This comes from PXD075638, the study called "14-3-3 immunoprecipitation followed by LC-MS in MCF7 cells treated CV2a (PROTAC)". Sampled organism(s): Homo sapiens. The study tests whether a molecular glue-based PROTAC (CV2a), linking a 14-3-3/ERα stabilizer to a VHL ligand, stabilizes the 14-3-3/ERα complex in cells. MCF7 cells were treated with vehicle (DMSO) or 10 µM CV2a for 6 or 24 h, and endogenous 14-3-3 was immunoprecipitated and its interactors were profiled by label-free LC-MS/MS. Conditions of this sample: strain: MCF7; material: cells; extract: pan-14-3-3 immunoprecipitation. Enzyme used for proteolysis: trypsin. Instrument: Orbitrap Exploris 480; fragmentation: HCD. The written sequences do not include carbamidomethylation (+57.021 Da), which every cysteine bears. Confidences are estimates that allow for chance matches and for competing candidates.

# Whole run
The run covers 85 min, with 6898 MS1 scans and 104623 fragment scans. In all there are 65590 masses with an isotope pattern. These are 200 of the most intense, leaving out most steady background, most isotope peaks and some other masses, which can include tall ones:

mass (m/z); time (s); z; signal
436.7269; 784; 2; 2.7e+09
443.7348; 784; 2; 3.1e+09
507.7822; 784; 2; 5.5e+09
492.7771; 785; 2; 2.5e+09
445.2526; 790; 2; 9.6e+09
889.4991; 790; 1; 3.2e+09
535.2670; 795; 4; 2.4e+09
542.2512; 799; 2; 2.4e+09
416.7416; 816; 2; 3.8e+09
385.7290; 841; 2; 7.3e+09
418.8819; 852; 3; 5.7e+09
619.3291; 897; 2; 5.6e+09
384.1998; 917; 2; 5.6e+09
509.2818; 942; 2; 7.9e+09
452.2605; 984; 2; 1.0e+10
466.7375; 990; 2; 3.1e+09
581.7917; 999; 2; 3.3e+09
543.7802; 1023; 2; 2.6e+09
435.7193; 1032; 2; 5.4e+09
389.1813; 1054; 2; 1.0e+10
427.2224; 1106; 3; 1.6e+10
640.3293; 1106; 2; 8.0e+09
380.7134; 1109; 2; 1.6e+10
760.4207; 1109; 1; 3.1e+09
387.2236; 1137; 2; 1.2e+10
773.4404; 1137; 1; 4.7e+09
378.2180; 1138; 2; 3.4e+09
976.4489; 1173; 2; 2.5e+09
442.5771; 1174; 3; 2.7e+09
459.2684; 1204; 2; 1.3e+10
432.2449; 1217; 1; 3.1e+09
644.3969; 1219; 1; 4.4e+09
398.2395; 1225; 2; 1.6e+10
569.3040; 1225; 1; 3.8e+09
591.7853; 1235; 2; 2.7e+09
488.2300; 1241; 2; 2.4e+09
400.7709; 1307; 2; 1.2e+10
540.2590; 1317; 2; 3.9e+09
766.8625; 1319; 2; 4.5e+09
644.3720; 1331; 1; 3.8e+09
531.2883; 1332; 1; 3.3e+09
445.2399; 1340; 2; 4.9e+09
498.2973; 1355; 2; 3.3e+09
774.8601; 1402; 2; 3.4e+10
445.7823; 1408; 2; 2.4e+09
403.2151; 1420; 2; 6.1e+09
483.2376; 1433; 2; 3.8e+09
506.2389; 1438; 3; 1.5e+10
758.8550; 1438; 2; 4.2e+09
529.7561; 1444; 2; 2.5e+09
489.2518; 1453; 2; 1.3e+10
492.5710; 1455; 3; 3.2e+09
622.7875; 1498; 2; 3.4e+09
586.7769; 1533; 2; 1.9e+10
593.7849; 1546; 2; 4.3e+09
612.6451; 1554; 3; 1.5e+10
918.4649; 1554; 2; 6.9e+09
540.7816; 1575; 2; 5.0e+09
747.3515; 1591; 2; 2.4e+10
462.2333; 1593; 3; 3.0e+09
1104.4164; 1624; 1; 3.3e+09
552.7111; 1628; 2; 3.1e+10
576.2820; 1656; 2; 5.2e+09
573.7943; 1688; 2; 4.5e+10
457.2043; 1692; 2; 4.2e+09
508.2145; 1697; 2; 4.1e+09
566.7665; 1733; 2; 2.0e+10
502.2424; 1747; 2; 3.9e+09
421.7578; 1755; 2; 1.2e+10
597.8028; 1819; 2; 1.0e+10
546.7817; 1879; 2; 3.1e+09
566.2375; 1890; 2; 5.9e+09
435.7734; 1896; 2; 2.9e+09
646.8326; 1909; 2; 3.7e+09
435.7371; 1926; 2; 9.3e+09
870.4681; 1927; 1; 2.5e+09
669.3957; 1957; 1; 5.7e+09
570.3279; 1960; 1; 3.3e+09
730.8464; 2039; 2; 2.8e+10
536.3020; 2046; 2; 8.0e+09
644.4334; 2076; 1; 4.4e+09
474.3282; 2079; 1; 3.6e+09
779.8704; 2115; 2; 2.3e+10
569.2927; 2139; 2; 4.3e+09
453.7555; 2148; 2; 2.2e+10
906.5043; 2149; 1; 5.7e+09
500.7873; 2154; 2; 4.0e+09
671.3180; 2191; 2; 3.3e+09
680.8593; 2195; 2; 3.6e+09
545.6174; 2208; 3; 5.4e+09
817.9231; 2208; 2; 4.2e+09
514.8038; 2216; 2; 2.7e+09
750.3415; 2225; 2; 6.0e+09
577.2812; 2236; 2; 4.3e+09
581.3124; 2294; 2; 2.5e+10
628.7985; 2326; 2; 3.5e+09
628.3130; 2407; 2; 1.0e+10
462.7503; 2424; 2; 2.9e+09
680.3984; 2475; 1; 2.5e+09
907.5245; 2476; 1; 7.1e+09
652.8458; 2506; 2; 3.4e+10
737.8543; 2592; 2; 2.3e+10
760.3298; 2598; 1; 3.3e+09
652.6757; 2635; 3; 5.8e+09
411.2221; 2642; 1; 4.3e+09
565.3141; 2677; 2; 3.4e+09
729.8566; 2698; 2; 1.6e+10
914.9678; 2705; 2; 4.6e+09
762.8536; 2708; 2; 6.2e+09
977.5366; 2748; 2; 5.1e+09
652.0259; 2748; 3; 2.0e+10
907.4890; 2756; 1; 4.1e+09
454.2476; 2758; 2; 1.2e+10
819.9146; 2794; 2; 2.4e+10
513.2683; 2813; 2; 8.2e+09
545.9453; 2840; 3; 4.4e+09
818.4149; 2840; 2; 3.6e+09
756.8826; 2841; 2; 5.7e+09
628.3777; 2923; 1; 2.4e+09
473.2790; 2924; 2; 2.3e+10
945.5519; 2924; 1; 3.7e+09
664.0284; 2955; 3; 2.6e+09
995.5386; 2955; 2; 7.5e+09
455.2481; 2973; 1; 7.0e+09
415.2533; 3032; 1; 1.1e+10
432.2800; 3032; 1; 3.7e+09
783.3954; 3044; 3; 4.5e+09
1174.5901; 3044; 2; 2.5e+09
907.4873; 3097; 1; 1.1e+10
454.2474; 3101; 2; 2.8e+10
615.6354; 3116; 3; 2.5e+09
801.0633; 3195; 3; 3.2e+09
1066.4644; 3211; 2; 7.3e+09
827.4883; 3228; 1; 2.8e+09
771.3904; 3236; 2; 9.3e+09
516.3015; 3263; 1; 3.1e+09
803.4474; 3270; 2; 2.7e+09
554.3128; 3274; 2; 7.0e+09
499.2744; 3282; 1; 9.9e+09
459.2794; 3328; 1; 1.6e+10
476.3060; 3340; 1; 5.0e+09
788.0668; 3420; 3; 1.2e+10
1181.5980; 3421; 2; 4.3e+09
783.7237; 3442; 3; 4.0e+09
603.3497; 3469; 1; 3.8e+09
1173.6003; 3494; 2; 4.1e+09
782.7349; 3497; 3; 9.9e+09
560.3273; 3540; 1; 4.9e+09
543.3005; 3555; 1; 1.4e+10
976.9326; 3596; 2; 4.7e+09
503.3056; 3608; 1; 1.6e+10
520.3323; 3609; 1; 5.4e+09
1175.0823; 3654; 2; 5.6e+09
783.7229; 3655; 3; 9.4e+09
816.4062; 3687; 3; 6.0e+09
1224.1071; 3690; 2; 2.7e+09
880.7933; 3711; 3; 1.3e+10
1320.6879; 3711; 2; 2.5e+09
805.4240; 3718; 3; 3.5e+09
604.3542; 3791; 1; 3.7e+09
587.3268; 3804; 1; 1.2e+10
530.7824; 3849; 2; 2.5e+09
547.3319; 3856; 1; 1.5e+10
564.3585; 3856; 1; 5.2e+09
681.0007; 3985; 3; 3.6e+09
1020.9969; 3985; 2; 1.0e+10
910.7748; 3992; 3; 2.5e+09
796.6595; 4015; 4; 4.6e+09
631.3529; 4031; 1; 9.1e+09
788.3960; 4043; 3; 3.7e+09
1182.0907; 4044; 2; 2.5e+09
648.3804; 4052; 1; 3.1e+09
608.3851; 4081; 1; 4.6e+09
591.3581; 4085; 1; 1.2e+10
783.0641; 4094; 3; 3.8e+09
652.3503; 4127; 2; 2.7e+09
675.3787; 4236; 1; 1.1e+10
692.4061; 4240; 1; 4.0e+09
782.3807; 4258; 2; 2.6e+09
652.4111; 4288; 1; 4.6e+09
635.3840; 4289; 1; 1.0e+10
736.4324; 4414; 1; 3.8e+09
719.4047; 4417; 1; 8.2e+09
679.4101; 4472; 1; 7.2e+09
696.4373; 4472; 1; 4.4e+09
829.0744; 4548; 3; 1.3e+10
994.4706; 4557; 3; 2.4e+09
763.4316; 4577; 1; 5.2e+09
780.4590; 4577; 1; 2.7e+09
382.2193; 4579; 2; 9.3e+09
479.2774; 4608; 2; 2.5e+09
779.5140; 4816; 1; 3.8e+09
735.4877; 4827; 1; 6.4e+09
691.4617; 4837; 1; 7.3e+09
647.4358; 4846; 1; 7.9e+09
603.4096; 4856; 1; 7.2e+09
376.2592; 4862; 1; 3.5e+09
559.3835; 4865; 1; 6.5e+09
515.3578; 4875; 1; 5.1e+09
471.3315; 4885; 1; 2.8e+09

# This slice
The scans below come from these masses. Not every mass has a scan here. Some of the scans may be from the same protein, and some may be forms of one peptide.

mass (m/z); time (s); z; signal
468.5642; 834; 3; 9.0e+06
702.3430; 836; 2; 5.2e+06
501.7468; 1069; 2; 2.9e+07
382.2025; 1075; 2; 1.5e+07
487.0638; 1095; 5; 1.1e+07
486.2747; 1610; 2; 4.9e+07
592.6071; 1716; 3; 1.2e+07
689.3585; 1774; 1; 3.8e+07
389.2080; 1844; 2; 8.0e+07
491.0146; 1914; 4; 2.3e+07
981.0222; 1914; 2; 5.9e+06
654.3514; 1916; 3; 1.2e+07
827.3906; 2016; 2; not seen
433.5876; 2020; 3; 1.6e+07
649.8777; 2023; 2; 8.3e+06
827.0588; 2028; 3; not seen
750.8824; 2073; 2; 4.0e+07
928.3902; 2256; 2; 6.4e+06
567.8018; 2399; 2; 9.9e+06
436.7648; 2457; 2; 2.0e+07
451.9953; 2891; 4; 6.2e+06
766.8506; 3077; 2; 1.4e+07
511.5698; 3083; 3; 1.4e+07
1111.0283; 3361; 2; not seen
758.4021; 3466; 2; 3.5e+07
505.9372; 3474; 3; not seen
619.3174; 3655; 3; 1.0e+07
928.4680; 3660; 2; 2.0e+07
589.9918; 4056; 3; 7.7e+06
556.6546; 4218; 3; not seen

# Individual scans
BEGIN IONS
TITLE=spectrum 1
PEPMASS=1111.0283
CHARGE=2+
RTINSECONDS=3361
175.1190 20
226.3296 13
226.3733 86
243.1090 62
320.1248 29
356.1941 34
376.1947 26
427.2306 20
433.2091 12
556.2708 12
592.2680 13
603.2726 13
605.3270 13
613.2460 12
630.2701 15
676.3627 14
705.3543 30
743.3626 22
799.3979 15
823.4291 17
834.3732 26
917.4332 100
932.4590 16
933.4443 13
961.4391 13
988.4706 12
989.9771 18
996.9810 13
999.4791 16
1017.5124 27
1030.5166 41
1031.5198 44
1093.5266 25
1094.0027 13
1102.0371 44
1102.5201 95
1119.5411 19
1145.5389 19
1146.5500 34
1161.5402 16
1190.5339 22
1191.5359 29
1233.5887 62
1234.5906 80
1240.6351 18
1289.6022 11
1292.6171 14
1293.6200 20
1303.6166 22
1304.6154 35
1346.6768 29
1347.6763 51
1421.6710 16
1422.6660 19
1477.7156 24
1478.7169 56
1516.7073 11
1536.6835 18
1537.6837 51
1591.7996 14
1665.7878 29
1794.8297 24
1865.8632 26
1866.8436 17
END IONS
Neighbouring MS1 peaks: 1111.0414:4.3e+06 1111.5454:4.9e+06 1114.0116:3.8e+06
Likeliest peptide: NQLAEKDEFDIPDLTDNSR isolated at M+1 (firm, 99%)
Fragment matches: 175.1190: y1 | 376.1947: y3 | 592.2680: y5 | 705.3543: y6 | 917.4332: y8 | 1030.5166: y9 | 1145.5389: y10 | 1292.6171: y11 | 1536.6835: y13 | 243.1090: b2 | 356.1941: b3 | 427.2306: b4 | 556.2708: b5 | 799.3979: b7 | 1190.5339: b10 | 1303.6166: b11 | 1031.5198: y9 M+1 | 1146.5500: y10 M+1 | 1191.5359: b10 M+1 | 1293.6200: y11 M+1 | 1304.6154: b11 M+1 | 1537.6837: y13 M+1

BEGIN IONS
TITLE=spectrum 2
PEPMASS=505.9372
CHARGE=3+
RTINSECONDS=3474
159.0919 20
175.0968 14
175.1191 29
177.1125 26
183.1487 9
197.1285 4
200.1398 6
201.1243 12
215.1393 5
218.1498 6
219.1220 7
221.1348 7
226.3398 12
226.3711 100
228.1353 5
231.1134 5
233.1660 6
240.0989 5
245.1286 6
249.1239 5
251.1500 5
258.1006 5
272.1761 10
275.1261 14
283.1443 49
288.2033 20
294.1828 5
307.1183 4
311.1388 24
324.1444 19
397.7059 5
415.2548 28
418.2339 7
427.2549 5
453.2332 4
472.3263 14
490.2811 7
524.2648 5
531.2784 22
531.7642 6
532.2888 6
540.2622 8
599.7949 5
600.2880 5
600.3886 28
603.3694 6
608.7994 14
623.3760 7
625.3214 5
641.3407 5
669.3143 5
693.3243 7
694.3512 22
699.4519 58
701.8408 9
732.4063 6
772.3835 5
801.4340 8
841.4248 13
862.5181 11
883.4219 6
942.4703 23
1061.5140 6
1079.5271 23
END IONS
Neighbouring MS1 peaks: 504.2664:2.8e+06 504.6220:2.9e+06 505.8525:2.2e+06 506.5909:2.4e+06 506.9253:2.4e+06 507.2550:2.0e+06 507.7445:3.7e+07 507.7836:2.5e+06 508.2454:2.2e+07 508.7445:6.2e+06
Likeliest peptide: QSQALQQELAMLR (good, 90%)
Fragment matches: 175.1191: y1 | 288.2033: y2 | 490.2811: y4 | 603.3694: y5 | 732.4063: y6

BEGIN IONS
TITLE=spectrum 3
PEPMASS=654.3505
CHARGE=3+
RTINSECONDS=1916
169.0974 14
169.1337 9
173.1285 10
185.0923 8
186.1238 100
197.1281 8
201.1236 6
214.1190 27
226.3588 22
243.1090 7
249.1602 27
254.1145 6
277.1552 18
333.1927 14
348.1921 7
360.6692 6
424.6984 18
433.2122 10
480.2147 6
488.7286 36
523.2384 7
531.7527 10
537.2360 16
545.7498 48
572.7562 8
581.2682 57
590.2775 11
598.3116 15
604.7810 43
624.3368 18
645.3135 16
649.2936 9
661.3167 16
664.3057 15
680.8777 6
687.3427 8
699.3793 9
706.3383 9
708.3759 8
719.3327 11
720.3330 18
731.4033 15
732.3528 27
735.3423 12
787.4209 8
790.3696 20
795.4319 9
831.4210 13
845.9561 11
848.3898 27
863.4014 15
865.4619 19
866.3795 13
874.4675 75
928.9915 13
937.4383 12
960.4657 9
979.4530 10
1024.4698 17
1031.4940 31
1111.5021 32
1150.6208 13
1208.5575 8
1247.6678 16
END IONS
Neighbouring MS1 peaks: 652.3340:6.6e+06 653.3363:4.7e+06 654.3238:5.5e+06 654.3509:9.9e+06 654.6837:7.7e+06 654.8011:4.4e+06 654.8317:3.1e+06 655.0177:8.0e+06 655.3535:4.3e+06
Likeliest peptide: NVGTQTLPARPLDHQWK (firm, 99%)
Fragment matches: 333.1927: y2 | 598.3116: y4 | 1150.6208: y9 | 1247.6678: y10 | 624.3368: y10²⁺ | 680.8777: y11²⁺ | 731.4033: y12²⁺ | 795.4319: y13²⁺ | 845.9561: y14²⁺ | 874.4675: y15²⁺ | 214.1190: b2 | 865.4619: y15-H2O²⁺ | 254.1145: b3-NH3 | 186.1238: a2

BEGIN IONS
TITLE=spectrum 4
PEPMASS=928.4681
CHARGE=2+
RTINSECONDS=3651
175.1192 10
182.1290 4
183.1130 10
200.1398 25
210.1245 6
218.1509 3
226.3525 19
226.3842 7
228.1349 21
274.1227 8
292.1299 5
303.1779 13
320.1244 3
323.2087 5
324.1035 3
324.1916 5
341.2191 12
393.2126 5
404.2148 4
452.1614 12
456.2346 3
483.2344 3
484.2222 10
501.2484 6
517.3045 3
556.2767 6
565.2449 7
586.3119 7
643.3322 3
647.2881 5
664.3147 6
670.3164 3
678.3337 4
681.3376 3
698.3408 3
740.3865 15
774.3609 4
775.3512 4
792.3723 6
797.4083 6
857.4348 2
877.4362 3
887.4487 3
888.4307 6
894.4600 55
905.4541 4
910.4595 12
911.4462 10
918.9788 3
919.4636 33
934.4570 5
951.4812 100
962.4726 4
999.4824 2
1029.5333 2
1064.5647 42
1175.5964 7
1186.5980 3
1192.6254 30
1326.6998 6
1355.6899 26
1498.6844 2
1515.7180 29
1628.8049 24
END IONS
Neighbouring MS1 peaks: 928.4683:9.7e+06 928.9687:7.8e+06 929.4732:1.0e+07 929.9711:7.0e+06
Likeliest peptide: QVLCYQLGPGPGPWQR (firm, 99%)
Fragment matches: 175.1192: y1 | 303.1779: y2 | 586.3119: y4 | 643.3322: y5 | 740.3865: y6 | 797.4083: y7 | 894.4600: y8 | 951.4812: y9 | 1064.5647: y10 | 1192.6254: y11 | 1355.6899: y12 | 1515.7180: y13 | 1628.8049: y14 | 228.1349: b2 | 341.2191: b3 | 501.2484: b4 | 664.3147: b5 | 792.3723: b6 | 905.4541: b7 | 962.4726: b8 | 877.4362: y8-NH3 | 934.4570: y9-NH3 | 1175.5964: y11-NH3 | 1498.6844: y13-NH3 | 210.1245: b2-H2O | 323.2087: b3-H2O | 324.1916: b3-NH3 | 483.2344: b4-H2O | 484.2222: b4-NH3 | 647.2881: b5-NH3 | 774.3609: b6-H2O | 775.3512: b6-NH3 | 887.4487: b7-H2O | 888.4307: b7-NH3 | 200.1398: a2 | 919.4636: precursor-H2O²⁺ | 274.1227: int. LC | 292.1299: int. YQ | 324.1035: int. CY | 452.1614: int. CYQ | 565.2449: int. LCYQ

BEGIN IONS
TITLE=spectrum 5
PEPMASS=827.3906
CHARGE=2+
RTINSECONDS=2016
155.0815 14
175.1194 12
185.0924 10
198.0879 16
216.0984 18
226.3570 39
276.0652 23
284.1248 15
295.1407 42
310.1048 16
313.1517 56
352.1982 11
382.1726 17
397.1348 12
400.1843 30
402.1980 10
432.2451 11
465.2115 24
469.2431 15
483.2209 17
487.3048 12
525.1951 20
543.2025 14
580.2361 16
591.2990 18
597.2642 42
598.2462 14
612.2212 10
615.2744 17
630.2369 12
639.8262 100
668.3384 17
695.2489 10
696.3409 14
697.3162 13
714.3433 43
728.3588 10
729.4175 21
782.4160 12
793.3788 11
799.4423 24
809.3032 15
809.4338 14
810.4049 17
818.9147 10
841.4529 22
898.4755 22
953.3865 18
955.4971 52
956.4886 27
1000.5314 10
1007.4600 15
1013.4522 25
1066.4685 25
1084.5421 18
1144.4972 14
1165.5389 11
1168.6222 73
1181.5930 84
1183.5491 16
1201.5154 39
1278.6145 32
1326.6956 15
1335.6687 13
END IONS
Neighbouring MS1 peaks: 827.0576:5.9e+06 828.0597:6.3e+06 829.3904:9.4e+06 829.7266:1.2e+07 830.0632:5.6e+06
Likeliest peptide: NGM(+15.99)GPPEGGPQEAQLR (firm, 99%)
Fragment matches: 175.1194: y1 | 487.3048: y4 | 841.4529: y7 | 898.4755: y8 | 955.4971: y9 | 1084.5421: y10 | 1181.5930: y11 | 591.2990: y11²⁺ | 639.8262: y12²⁺ | 1335.6687: y13 | 668.3384: y13²⁺ | 469.2431: y9-H2O²⁺ | 284.1248: int. PEG

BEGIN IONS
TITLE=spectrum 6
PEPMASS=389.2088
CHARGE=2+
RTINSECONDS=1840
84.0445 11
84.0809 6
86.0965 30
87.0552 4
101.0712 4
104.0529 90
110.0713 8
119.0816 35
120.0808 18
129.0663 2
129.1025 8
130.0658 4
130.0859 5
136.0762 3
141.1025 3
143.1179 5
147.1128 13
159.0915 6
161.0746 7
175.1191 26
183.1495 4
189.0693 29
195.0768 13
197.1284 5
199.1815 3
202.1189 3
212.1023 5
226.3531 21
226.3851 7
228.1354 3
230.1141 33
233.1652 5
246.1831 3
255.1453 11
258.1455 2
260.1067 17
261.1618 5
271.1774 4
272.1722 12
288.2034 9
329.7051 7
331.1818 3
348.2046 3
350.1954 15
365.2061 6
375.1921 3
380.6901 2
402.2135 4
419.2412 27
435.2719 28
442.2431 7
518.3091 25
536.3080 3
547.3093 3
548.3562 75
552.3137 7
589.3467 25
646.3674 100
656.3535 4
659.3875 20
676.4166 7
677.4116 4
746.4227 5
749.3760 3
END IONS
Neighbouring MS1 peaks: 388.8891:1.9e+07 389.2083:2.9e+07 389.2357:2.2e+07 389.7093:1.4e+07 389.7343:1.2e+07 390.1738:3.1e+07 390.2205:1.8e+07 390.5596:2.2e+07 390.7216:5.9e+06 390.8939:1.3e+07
Likeliest peptide: MGAVFPR (firm, 99%)
Fragment matches: 175.1191: y1 | 272.1722: y2 | 419.2412: y3 | 518.3091: y4 | 589.3467: y5 | 646.3674: y6 | 189.0693: b2 | 260.1067: b3 | 255.1453: y2-NH3 | 402.2135: y3-NH3 | 161.0746: a2 | 101.0712: int. GA-CO | 129.0663: int. GA | 228.1354: int. GAV | 104.0529: Imm-M | 120.0808: Imm-F

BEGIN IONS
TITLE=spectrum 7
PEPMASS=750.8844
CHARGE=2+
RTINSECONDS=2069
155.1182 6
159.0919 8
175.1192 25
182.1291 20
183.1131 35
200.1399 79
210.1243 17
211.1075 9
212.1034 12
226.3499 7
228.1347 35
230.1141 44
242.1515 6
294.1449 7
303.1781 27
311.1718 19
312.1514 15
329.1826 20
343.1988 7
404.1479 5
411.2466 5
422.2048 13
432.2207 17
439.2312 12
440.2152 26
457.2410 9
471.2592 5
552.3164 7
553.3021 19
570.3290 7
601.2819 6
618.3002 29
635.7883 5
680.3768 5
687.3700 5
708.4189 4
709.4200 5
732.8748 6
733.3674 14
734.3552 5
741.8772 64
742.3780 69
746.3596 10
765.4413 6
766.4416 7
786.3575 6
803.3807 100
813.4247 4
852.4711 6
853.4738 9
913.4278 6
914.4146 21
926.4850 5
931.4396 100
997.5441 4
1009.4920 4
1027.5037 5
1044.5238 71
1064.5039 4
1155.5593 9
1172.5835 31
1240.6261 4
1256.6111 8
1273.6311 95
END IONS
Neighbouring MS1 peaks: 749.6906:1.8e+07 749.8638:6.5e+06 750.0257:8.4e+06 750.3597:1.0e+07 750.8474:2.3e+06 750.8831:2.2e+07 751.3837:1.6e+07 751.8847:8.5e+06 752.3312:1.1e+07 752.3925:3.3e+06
Likeliest peptide: QVTQLQGQWEQR (firm, 99%)
Fragment matches: 175.1192: y1 | 303.1781: y2 | 432.2207: y3 | 618.3002: y4 | 746.3596: y5 | 803.3807: y6 | 931.4396: y7 | 1044.5238: y8 | 1172.5835: y9 | 1273.6311: y10 | 228.1347: b2 | 329.1826: b3 | 457.2410: b4 | 570.3290: b5 | 786.3575: y6-NH3 | 913.4278: y7-H2O | 914.4146: y7-NH3 | 1027.5037: y8-NH3 | 1155.5593: y9-NH3 | 1256.6111: y10-NH3 | 210.1243: b2-H2O | 211.1075: b2-NH3 | 311.1718: b3-H2O | 439.2312: b4-H2O | 440.2152: b4-NH3 | 552.3164: b5-H2O | 553.3021: b5-NH3 | 680.3768: b6-H2O | 200.1399: a2 | 741.8772: precursor-H2O²⁺ | 212.1034: int. TQ-H2O | 230.1141: int. TQ | 242.1515: int. QL | 343.1988: int. TQL | 471.2592: int. TQLQ | 159.0919: Imm-W | 742.3780: precursor-H2O²⁺ M+1

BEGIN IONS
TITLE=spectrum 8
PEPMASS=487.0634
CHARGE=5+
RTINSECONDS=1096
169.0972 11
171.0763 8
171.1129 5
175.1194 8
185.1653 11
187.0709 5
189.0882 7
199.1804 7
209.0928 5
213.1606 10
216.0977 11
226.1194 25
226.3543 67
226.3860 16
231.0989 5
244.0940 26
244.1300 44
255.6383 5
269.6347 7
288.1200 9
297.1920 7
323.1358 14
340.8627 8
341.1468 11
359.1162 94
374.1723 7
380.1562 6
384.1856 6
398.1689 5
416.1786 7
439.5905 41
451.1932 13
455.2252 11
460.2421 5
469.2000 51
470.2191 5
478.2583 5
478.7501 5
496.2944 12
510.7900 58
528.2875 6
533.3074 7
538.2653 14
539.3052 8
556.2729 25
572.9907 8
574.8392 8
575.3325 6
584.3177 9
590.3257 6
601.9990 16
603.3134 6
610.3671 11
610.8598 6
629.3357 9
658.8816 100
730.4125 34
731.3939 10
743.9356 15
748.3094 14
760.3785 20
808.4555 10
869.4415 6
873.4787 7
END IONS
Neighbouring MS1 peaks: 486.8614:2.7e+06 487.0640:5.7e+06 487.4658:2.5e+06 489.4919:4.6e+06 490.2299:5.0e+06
Likeliest peptide: APTANTASTEGLPAKPGSHTLRPR isolated at M+1 (good, 90%)
Fragment matches: 175.1194: y1 | 510.7900: y9²⁺ | 340.8627: y9³⁺ | 574.8392: y10²⁺ | 658.8816: y12²⁺ | 439.5905: y12³⁺ | 743.9356: y14²⁺ | 496.2944: y14³⁺ | 808.4555: y15²⁺ | 539.3052: y15³⁺ | 572.9907: y16³⁺ | 601.9990: y17³⁺ | 169.0972: b2 | 455.2252: b5 | 556.2729: b6 | 538.2653: b6-H2O | 288.1200: int. TEG | 297.1920: int. PAK | 384.1856: int. PTAN

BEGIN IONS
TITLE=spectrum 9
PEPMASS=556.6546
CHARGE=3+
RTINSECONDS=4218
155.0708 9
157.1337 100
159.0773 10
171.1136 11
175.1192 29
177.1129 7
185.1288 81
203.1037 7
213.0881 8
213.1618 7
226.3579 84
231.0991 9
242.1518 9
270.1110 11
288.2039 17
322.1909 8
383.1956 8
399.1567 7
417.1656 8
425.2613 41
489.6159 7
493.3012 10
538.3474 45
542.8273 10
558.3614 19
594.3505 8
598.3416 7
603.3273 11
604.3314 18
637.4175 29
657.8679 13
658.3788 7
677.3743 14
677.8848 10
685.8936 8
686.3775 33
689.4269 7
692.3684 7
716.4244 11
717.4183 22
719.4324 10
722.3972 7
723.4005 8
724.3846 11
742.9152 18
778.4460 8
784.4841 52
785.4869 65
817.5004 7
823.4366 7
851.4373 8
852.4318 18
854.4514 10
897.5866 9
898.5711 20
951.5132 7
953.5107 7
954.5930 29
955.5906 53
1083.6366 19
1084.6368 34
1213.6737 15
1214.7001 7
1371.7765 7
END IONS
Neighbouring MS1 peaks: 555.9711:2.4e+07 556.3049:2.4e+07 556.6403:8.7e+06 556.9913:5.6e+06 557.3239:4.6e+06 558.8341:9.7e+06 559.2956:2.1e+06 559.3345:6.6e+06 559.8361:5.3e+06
Likeliest peptide: LALGTEEGLFVIHLR (firm, 99%)
Fragment matches: 175.1192: y1 | 288.2039: y2 | 425.2613: y3 | 538.3474: y4 | 637.4175: y5 | 784.4841: y6 | 954.5930: y8 | 1083.6366: y9 | 185.1288: b2 | 157.1337: a2 | 242.1518: int. ALG | 417.1656: int. GTEE

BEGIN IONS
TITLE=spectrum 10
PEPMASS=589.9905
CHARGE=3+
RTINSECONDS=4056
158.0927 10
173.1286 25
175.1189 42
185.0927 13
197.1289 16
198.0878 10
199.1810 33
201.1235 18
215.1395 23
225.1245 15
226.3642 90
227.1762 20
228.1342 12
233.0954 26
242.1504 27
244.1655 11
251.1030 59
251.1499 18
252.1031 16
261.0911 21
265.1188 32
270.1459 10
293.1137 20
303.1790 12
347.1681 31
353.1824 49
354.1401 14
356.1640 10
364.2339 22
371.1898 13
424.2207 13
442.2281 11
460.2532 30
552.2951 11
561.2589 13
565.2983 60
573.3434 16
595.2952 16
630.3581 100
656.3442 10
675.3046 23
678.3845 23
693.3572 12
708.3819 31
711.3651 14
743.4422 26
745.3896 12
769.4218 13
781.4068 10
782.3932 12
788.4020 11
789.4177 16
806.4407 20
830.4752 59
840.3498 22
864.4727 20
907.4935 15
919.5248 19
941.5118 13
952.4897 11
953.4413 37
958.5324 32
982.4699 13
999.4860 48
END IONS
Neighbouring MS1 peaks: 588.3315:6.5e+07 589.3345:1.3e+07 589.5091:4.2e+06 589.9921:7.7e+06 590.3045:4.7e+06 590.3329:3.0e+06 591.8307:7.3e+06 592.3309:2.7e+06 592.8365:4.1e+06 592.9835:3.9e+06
Likeliest peptide: ELQAPATVQSLGLLGDR (firm, 99%)
Fragment matches: 175.1189: y1 | 347.1681: y3 | 460.2532: y4 | 573.3434: y5 | 630.3581: y6 | 743.4422: y7 | 830.4752: y8 | 958.5324: y9 | 371.1898: b3 | 442.2281: b4 | 711.3651: b7 | 158.0927: y1-NH3 | 941.5118: y9-NH3 | 225.1245: b2-H2O | 353.1824: b3-H2O | 424.2207: b4-H2O | 693.3572: b7-H2O | 215.1395: a2 | 270.1459: int. PAT

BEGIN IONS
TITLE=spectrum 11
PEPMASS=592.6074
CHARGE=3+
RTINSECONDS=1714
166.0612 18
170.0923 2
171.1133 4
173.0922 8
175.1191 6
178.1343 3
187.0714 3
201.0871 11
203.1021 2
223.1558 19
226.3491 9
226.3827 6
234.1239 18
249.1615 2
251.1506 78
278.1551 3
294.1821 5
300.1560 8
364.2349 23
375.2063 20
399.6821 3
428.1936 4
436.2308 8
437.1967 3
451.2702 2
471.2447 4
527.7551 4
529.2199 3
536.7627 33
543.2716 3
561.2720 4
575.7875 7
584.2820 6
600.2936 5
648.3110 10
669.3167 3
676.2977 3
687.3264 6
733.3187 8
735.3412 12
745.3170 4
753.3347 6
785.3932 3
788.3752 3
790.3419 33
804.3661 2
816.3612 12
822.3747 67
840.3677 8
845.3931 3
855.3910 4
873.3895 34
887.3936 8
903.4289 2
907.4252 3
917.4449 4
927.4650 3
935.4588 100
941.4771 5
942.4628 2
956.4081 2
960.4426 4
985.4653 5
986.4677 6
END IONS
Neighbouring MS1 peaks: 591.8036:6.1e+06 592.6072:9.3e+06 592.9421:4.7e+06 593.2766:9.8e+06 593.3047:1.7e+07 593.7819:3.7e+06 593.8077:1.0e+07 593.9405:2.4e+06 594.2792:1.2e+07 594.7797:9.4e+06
Likeliest peptide: RPASMGSEGLGGDADPMK (firm, 99%)
Fragment matches: 278.1551: y2 | 375.2063: y3 | 561.2720: y5 | 676.2977: y6 | 733.3187: y7 | 790.3419: y8 | 903.4289: y9 | 960.4426: y10 | 543.2716: b5 | 600.2936: b6 | 687.3264: b7 | 816.3612: b8 | 873.3895: b9 | 437.1967: b9²⁺ | 986.4677: b10 | 669.3167: b7-H2O | 399.6821: b8-H2O²⁺ | 428.1936: b9-H2O²⁺ | 788.3752: a8 | 845.3931: a9 | 300.1560: int. EGL
Further peaks fit a co-eluting peptide: LHLSSPDNFR, charge 2, m/z 593.30; its peaks: 175.1191: y1 | 251.1506: b2 | 364.2349: b3 | 436.2308: y3 | 451.2702: b4 | 648.3110: y5 | 735.3412: y6 | 822.3747: y7 | 935.4588: y8

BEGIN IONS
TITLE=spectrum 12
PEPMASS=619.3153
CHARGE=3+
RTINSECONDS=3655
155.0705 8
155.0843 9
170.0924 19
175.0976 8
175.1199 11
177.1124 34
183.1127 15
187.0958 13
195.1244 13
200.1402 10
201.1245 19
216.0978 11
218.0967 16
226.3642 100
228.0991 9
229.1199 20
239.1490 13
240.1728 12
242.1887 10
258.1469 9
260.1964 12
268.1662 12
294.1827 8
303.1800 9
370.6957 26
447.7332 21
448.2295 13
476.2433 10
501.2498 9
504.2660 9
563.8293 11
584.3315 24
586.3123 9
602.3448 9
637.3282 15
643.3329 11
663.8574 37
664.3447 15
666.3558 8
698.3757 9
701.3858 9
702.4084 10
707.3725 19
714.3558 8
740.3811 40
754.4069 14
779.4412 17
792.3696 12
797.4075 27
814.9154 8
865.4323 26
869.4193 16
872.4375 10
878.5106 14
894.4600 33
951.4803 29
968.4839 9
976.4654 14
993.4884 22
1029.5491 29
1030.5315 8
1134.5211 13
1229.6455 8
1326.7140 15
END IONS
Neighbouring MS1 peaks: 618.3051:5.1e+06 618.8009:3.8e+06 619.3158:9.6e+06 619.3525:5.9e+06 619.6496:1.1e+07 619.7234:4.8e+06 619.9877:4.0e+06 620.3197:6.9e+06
Same neutral mass as scan 4, in a different charge state and at about the same time. The peaks in common include scan 4's y1, y2, y4, y5, y6, y7, y8 and y9.
Likeliest peptide: QVLCYQLGPGPGPWQR (firm, 99%)
Fragment matches: 175.1199: y1 | 303.1800: y2 | 586.3123: y4 | 643.3329: y5 | 740.3811: y6 | 370.6957: y6²⁺ | 797.4075: y7 | 894.4600: y8 | 447.7332: y8²⁺ | 951.4803: y9 | 476.2433: y9²⁺ | 814.9154: y14²⁺ | 501.2498: b4 | 792.3696: b6 | 200.1402: a2 | 268.1662: int. LGP

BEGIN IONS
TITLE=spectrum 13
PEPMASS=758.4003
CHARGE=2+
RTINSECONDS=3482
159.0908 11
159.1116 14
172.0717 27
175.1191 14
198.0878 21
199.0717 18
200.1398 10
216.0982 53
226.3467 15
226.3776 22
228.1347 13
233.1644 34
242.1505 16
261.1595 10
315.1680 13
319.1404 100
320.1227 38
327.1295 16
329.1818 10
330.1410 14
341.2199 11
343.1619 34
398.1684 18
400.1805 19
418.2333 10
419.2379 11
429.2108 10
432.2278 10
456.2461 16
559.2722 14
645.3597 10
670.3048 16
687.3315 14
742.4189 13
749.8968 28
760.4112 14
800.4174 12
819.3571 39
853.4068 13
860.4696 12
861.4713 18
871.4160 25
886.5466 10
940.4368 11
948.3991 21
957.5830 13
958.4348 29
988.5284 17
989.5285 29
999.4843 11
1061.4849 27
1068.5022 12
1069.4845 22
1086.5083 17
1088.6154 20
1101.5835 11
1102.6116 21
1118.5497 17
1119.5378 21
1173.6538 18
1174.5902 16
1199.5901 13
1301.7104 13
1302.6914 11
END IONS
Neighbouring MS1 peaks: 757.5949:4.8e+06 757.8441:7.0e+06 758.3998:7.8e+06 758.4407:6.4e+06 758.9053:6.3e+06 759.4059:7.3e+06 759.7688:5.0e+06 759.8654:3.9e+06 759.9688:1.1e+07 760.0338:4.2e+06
Likeliest peptide: QSQALQQELAMLR (good, 90%)
Fragment matches: 175.1191: y1 | 419.2379: y3 | 860.4696: y7 | 988.5284: y8 | 216.0982: b2 | 198.0878: b2-H2O | 199.0717: b2-NH3 | 327.1295: b3-NH3 | 398.1684: b4-NH3 | 749.8968: precursor-NH3²⁺

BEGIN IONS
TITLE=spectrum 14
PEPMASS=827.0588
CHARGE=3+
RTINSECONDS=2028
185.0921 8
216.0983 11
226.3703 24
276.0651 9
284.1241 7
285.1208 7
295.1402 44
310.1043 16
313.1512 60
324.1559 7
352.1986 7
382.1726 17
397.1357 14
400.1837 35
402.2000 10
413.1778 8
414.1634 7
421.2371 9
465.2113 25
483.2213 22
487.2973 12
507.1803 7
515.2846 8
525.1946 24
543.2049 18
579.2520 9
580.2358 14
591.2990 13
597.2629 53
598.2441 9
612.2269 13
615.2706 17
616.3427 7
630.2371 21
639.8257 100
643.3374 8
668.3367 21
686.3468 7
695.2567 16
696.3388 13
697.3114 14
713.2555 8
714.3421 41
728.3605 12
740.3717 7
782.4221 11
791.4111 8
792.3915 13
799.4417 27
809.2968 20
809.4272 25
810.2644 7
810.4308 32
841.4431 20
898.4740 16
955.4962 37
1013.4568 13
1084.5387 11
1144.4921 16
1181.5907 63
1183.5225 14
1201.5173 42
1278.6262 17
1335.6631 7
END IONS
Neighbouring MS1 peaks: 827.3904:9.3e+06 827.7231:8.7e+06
Against scan 5, the neutral mass is about 825.39 Da heavier. Recurring here: that scan's y8, y9, y10, y11, y11²⁺, y12²⁺, y13 and y13²⁺.
Likeliest peptide: TIHTASETN(+0.98)GMGPPEGGPQEAQLR (good, 90%)
Fragment matches: 487.2973: y4 | 616.3427: y5 | 898.4740: y8 | 955.4962: y9 | 1084.5387: y10 | 1181.5907: y11 | 591.2990: y11²⁺ | 639.8257: y12²⁺ | 1335.6631: y13 | 668.3367: y13²⁺ | 352.1986: b3 | 1013.4568: b10 | 1144.4921: b11 | 1201.5173: b12 | 284.1241: int. PEG | 324.1559: int. PPE

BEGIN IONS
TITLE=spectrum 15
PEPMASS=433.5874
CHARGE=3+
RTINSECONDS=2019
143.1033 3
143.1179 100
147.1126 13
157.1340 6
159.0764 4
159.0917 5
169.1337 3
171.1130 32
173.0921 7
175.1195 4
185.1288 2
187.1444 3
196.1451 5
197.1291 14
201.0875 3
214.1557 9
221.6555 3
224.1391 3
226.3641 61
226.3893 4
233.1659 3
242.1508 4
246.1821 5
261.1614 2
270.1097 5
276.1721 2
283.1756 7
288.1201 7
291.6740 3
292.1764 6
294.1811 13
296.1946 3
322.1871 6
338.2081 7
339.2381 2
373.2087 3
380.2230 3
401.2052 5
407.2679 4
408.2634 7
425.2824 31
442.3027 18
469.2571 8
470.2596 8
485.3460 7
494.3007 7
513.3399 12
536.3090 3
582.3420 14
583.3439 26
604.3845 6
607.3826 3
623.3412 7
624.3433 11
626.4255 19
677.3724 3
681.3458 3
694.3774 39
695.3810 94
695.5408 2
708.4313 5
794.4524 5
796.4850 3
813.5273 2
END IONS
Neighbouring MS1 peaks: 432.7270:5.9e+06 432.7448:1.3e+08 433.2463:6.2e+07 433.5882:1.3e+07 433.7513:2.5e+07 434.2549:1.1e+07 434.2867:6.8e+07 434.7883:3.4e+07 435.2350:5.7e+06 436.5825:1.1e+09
Likeliest peptide: AEWVQTVPLKK (good, 85%) or other (speculative, 15%)
Fragment matches: 147.1126: y1 | 485.3460: y4 | 813.5273: y7 | 407.2679: y7²⁺ | 201.0875: b2 | 796.4850: y7-NH3 | 173.0921: a2 | 159.0917: Imm-W
Further peaks fit a co-eluting peptide: AVASEIFK, charge 2, m/z 432.75; its peaks: 171.1130: b2 | 242.1508: b3 | 294.1811: y2 | 536.3090: y4 | 623.3412: y5 | 694.3774: y6

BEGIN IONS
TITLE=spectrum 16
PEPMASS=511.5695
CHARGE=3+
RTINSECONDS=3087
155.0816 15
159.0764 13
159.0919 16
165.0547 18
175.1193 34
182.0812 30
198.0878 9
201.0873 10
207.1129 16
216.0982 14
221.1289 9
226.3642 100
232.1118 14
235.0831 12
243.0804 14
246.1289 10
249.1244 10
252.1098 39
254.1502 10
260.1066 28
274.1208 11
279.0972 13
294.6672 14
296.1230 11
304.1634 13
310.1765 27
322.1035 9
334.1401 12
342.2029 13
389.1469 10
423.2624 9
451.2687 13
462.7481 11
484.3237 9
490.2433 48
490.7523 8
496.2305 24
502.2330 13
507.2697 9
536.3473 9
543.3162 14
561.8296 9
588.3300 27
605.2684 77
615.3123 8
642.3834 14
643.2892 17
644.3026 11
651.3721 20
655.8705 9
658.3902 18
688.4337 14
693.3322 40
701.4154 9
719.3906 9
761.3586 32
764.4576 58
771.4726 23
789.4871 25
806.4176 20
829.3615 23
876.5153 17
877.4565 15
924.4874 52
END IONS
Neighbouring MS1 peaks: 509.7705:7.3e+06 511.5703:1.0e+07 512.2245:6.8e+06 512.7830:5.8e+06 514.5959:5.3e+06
Likeliest peptide: NHPFFEGVDWER (firm, 99%)
Fragment matches: 175.1193: y1 | 304.1634: y2 | 490.2433: y3 | 605.2684: y4 | 761.3586: y6 | 252.1098: b2 | 496.2305: b4 | 829.3615: b7 | 235.0831: b2-NH3 | 334.1401: int. FEG | 159.0919: Imm-W

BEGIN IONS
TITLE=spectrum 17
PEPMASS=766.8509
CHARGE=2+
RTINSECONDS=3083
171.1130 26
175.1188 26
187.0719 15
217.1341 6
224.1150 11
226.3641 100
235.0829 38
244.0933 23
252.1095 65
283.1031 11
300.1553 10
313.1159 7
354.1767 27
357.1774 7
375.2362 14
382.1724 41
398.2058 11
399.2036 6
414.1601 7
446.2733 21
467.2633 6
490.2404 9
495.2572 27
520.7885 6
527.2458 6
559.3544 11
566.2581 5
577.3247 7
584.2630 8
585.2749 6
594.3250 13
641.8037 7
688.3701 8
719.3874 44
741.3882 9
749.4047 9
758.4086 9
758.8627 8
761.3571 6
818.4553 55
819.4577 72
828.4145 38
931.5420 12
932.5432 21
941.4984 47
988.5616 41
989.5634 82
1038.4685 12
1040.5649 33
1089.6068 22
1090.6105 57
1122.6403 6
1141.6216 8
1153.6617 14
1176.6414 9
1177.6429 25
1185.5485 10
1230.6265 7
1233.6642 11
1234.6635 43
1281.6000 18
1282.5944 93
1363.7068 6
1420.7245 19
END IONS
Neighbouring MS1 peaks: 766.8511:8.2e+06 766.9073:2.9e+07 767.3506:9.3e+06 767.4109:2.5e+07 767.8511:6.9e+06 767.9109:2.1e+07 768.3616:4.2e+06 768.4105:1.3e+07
The same neutral mass as scan 16, at another charge and at about the same time. The peaks in common include scan 16's b2, y1, y3 and y6.
Likeliest peptide: NHPFFEGVDWER (good, 90%)
Fragment matches: 175.1188: y1 | 490.2404: y3 | 761.3571: y6 | 1281.6000: y10 | 252.1095: b2 | 584.2630: y9-NH3²⁺ | 235.0829: b2-NH3 | 224.1150: a2
Further peaks fit a co-eluting peptide: IGEGSTGIVCIATVR, charge 2, m/z 766.91; its peaks: 171.1130: b2 | 300.1553: b3 | 357.1774: b4 | 375.2362: y3 | 446.2733: y4 | 559.3544: y5 | 719.3874: y6 | 818.4553: y7 | 931.5420: y8 | 988.5616: y9 | 1089.6068: y10 | 1176.6414: y11 | 1233.6642: y12

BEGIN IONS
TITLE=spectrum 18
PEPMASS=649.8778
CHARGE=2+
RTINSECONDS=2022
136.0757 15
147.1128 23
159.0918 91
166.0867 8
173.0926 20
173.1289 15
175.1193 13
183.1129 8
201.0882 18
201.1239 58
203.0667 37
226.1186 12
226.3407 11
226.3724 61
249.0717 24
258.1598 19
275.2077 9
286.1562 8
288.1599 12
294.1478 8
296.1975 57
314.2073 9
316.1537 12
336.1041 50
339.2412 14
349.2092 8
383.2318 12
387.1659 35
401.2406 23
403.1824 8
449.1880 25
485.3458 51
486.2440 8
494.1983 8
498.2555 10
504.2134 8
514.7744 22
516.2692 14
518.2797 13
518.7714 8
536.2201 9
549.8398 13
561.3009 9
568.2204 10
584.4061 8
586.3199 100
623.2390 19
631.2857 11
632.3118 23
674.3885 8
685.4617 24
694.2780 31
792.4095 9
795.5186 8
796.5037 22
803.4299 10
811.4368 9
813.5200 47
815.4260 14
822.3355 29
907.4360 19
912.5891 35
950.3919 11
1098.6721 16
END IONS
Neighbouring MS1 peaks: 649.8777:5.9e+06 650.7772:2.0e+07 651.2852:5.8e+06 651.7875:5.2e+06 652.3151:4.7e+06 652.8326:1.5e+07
The same neutral mass as scan 15, at another charge and at about the same time. Recurring here: scan 15's b2, y1, y4 and y7.
Likeliest peptide: AEWVQTVPLKK (firm, 99%)
Fragment matches: 147.1128: y1 | 275.2077: y2 | 485.3458: y4 | 584.4061: y5 | 685.4617: y6 | 813.5200: y7 | 912.5891: y8 | 1098.6721: y9 | 549.8398: y9²⁺ | 201.0882: b2 | 387.1659: b3 | 795.5186: y7-H2O | 796.5037: y7-NH3 | 173.0926: a2 | 339.2412: int. PLK | 159.0918: Imm-W

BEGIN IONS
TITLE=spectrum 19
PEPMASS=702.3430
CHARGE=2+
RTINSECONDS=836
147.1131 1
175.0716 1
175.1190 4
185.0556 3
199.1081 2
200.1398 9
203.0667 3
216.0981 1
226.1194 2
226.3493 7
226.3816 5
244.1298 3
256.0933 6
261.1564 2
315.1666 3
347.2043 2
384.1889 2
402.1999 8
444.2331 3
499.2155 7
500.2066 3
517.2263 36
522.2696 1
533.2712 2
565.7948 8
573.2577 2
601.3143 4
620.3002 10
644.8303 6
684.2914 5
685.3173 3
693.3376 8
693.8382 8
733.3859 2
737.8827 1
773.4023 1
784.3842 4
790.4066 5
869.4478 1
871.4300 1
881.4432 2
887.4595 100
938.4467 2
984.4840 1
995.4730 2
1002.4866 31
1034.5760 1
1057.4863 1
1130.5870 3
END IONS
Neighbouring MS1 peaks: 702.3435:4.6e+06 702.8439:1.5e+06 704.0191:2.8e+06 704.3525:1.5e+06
Likeliest peptide: DSAKDPGISGEATR (firm, 99%)
Fragment matches: 175.1190: y1 | 347.2043: y3 | 533.2712: y5 | 620.3002: y6 | 733.3859: y7 | 790.4066: y8 | 887.4595: y9 | 444.2331: y9²⁺ | 1002.4866: y10 | 1130.5870: y11 | 565.7948: y11²⁺ | 601.3143: y12²⁺ | 644.8303: y13²⁺ | 203.0667: b2 | 402.1999: b4 | 517.2263: b5 | 784.3842: b8 | 1057.4863: b11 | 869.4478: y9-H2O | 984.4840: y10-H2O | 185.0556: b2-H2O | 256.0933: b3-H2O | 384.1889: b4-H2O | 499.2155: b5-H2O | 175.0716: a2 | 693.3376: precursor-H2O²⁺ | 200.1398: int. AK | 244.1298: int. KD | 315.1666: int. AKD | 693.8382: precursor-H2O²⁺ M+1

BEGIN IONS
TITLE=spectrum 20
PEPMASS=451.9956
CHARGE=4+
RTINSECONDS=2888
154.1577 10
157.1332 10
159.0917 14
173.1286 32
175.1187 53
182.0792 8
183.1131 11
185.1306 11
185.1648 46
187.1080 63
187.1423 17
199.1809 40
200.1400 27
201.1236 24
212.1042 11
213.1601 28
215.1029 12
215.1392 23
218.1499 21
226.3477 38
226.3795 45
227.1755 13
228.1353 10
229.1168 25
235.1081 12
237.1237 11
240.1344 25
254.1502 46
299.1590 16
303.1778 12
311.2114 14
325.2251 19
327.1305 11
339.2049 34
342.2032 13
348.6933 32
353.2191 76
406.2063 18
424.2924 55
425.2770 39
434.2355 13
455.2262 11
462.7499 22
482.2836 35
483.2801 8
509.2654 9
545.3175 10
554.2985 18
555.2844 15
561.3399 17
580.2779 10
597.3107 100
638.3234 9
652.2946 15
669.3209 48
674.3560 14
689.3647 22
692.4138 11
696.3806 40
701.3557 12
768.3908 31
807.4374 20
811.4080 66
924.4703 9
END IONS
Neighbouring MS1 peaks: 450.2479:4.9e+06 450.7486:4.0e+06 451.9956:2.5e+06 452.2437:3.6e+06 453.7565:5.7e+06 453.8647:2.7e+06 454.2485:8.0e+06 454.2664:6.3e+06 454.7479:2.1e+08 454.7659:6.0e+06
Likeliest peptide: DVKPDNVLLDVN(+0.98)GHIR (firm, 99%)
Fragment matches: 175.1187: y1 | 482.2836: y4 | 597.3107: y5 | 299.1590: y5²⁺ | 696.3806: y6 | 348.6933: y6²⁺ | 811.4080: y7 | 406.2063: y7²⁺ | 462.7499: y8²⁺ | 215.1029: b2 | 669.3209: b6 | 768.3908: b7 | 674.3560: y12-H2O²⁺ | 652.2946: b6-NH3 | 187.1080: a2 | 325.2251: int. VKP | 327.1305: int. PDN | 342.2032: int. LLD | 455.2262: int. KPDN

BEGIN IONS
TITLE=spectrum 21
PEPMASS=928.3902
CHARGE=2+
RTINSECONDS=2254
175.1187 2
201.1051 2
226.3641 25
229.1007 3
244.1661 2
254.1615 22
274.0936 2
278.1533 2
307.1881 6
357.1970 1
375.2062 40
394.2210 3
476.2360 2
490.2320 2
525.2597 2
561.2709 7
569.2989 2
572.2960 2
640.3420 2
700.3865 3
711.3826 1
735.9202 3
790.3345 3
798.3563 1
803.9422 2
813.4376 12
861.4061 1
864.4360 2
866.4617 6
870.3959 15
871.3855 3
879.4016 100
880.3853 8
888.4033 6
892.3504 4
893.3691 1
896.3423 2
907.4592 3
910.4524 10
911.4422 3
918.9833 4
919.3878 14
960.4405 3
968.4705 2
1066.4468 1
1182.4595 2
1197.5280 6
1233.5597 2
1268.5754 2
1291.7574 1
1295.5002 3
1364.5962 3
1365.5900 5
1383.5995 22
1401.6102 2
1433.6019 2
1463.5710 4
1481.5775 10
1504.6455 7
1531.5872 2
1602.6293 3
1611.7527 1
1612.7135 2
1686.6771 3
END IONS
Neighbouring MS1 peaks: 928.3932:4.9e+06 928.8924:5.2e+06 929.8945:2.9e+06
Compared with scan 11, this peptide measures about 79.97 Da heavier. The peaks in common include that scan's y2, y3, y5, y8 and y10. Shifted by that mass: that scan's b8 to 896.3423, b10 to 1066.4468.
Likeliest peptide: RPAS(+79.97)MGSEGLGGDADPMK (good, 90%)
Fragment matches: 278.1533: y2 | 375.2062: y3 | 490.2320: y4 | 561.2709: y5 | 790.3345: y8 | 960.4405: y10 | 1233.5597: y13 | 1364.5962: y14 | 1531.5872: y15 | 1602.6293: y16 | 254.1615: b2 | 896.3423: b8 | 1066.4468: b10 | 1295.5002: b13 | 1481.5775: b15 | 357.1970: y3-H2O | 1433.6019: y15-H3PO4 | 1504.6455: y16-H3PO4 | 307.1881: b3-H2O | 394.2210: b4-H3PO4 | 525.2597: b5-H3PO4 | 798.3563: b8-H3PO4 | 968.4705: b10-H3PO4 | 1197.5280: b13-H3PO4 | 1268.5754: b14-H3PO4 | 1383.5995: b15-H3PO4 | 1463.5710: b15-H2O | 879.4016: precursor-H3PO4²⁺ | 919.3878: precursor-H2O²⁺ | 201.1051: int. PM-CO | 229.1007: int. PM

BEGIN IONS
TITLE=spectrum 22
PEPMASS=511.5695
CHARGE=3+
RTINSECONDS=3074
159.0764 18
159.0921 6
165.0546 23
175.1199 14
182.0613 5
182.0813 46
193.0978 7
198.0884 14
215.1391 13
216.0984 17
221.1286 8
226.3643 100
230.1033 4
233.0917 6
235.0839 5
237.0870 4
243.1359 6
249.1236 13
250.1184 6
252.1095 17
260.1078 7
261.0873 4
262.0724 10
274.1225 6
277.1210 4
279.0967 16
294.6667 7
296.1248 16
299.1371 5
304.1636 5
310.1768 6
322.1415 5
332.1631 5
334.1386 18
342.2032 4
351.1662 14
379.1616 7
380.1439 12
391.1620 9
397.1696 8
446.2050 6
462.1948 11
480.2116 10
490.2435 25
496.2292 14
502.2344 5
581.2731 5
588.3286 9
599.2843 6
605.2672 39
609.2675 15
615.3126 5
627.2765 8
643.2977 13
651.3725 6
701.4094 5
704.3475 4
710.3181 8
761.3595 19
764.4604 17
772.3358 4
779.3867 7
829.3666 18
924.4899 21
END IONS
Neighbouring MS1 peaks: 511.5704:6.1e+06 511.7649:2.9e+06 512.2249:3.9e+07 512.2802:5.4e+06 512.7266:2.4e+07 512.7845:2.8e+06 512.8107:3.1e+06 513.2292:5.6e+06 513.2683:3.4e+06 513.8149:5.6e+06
The same precursor as scan 16 and at about the same time. Shared peaks include scan 16's b2, b4, b7, y1, y2, y3, y4 and y6.
Likeliest peptide: NHPFFEGVDWER (firm, 99%)
Fragment matches: 175.1199: y1 | 304.1636: y2 | 490.2435: y3 | 605.2672: y4 | 704.3475: y5 | 761.3595: y6 | 252.1095: b2 | 496.2292: b4 | 643.2977: b5 | 772.3358: b6 | 829.3666: b7 | 235.0839: b2-NH3 | 334.1386: int. FEG | 159.0921: Imm-W

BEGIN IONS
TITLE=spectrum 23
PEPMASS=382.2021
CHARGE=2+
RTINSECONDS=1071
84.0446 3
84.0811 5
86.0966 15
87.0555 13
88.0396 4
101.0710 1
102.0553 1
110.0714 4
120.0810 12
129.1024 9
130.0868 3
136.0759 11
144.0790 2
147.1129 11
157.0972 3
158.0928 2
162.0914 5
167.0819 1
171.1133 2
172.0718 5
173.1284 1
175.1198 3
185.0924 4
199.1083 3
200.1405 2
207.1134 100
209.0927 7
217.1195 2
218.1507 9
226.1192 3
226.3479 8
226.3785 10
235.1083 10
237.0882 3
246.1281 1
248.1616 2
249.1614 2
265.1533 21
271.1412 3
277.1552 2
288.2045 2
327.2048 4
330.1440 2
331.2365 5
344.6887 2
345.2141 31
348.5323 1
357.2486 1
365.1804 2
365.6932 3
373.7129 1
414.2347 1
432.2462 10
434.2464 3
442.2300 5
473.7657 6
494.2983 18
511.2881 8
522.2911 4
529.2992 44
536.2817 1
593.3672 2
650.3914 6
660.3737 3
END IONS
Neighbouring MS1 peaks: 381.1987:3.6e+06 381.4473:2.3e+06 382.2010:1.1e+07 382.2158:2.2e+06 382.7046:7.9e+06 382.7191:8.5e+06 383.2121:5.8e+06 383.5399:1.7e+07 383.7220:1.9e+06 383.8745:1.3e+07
Likeliest peptide: SFPSPTK (firm, 99%)
Fragment matches: 147.1129: y1 | 248.1616: y2 | 345.2141: y3 | 432.2462: y4 | 529.2992: y5 | 265.1533: y5²⁺ | 235.1083: b2 | 129.1024: y1-H2O | 130.0868: y1-NH3 | 327.2048: y3-H2O | 414.2347: y4-H2O | 511.2881: y5-H2O | 207.1134: a2 | 157.0972: int. PS-CO | 167.0819: int. PS-H2O | 171.1133: int. PT-CO | 185.0924: int. PS | 199.1083: int. PT | 84.0811: Imm-K-NH3 | 120.0810: Imm-F

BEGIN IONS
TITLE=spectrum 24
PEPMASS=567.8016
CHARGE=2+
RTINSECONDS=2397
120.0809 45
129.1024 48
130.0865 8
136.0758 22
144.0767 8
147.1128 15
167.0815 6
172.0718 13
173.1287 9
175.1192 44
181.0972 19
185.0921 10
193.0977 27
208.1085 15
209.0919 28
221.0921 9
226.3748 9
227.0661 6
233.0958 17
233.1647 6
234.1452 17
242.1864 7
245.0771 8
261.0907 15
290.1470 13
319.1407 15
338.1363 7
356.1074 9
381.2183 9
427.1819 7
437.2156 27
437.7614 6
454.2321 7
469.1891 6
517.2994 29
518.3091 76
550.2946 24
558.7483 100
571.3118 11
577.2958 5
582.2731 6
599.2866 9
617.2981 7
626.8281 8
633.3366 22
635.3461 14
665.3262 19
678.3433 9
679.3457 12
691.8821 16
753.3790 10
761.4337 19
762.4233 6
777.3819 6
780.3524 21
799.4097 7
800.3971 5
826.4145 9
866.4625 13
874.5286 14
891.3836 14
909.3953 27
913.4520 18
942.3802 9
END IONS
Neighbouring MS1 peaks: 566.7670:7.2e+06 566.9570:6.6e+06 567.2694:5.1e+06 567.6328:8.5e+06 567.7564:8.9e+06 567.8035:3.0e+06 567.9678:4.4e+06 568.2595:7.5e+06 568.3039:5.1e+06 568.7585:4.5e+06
Likeliest peptide: EMLKDPFVR (firm, 98%)
Fragment matches: 175.1192: y1 | 518.3091: y4 | 633.3366: y5 | 761.4337: y6 | 381.2183: y6²⁺ | 437.7614: y7²⁺ | 261.0907: b2 | 617.2981: b5 | 599.2866: b5-H2O | 233.0958: a2 | 120.0809: Imm-F
Further peaks fit a co-eluting peptide: QPEDDLFDR, charge 2, m/z 567.76; its peaks: 290.1470: y2 | 437.2156: y3 | 665.3262: y5 | 780.3524: y6 | 909.3953: y7

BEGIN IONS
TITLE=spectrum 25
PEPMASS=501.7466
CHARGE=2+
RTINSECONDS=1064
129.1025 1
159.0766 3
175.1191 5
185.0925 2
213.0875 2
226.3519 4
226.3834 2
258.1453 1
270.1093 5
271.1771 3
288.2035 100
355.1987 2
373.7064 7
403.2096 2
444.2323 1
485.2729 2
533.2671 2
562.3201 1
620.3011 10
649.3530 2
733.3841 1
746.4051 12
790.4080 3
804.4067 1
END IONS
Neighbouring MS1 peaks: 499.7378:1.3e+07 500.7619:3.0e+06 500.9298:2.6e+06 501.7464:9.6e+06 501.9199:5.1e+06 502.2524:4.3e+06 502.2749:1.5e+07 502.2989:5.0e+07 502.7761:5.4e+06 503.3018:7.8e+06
Relative to scan 19, this peptide measures about 401.19 Da lighter. Recurring here: scan 19's y1, y5, y6, y7, y8 and y9²⁺.
Likeliest peptide: DPGISGEATR (firm, 99%)
Fragment matches: 175.1191: y1 | 533.2671: y5 | 620.3011: y6 | 733.3841: y7 | 790.4080: y8 | 444.2323: y9²⁺ | 213.0875: b2 | 270.1093: b3 | 185.0925: a2
Further peaks fit a co-eluting peptide: TGVPSTASVGK, charge 2, m/z 502.27; its peaks: 159.0766: b2 | 258.1453: b3 | 355.1987: b4 | 562.3201: y6 | 649.3530: y7 | 746.4051: y8

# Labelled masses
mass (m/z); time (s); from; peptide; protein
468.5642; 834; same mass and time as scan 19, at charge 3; DSAKDPGISGEATR; CDC42BPG
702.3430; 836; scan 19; DSAKDPGISGEATR; CDC42BPG
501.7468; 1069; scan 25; DPGISGEATR; CDC42BPG
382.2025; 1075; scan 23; SFPSPTK; CDC42BPG
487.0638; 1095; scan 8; APTANTASTEGLPAKPGSHTLRPR isolated at M+1; CDC42BPG
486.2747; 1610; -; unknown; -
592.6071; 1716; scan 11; RPASMGSEGLGGDADPMK; CDC42BPG
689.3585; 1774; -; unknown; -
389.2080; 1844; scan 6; MGAVFPR; CDC42BPG
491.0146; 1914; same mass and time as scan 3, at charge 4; NVGTQTLPARPLDHQWK; CDC42BPG
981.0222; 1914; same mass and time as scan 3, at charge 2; NVGTQTLPARPLDHQWK; CDC42BPG
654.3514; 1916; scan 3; NVGTQTLPARPLDHQWK; CDC42BPG
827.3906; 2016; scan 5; NGM(+15.99)GPPEGGPQEAQLR; CDC42BPG
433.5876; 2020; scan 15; AEWVQTVPLKK; CDC42BPG
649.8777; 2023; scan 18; AEWVQTVPLKK; CDC42BPG
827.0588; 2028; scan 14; TIHTASETN(+0.98)GMGPPEGGPQEAQLR; CDC42BPG
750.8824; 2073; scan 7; QVTQLQGQWEQR; CDC42BPG
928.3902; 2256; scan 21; RPAS(+79.97)MGSEGLGGDADPMK; CDC42BPG
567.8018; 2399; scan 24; EMLKDPFVR; CDC42BPG
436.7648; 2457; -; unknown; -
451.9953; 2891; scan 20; DVKPDNVLLDVN(+0.98)GHIR; CDC42BPG
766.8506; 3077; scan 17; NHPFFEGVDWER; CDC42BPG
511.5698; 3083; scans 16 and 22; NHPFFEGVDWER; CDC42BPG
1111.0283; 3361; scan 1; NQLAEKDEFDIPDLTDNSR isolated at M+1; CDC42BPG
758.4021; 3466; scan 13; QSQALQQELAMLR; CDC42BPG
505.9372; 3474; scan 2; QSQALQQELAMLR; CDC42BPG
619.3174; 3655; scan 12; QVLCYQLGPGPGPWQR; CDC42BPG
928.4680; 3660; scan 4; QVLCYQLGPGPGPWQR; CDC42BPG
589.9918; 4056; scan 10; ELQAPATVQSLGLLGDR; CDC42BPG
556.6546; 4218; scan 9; LALGTEEGLFVIHLR; CDC42BPG

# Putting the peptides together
- Scans 1, 2, 3, 4, 5, 6, 7, 8, 9, 10, 11, 12, 13, 14, 15, 16, 17, 18, 19, 20, 21, 22, 23, 24 and 25: 19 peptides of Serine/threonine-protein kinase MRCK gamma (CDC42BPG, Q6DT37). These scans cover residues 195-210, 333-344, 567-578, 587-610, 714-730, 783-795, 824-837, 854-891, 1106-1120, 1202-1217, 1221-1237, 1345-1355, 1380-1398, 1425-1433 and 1489-1506 of its 1551 residues.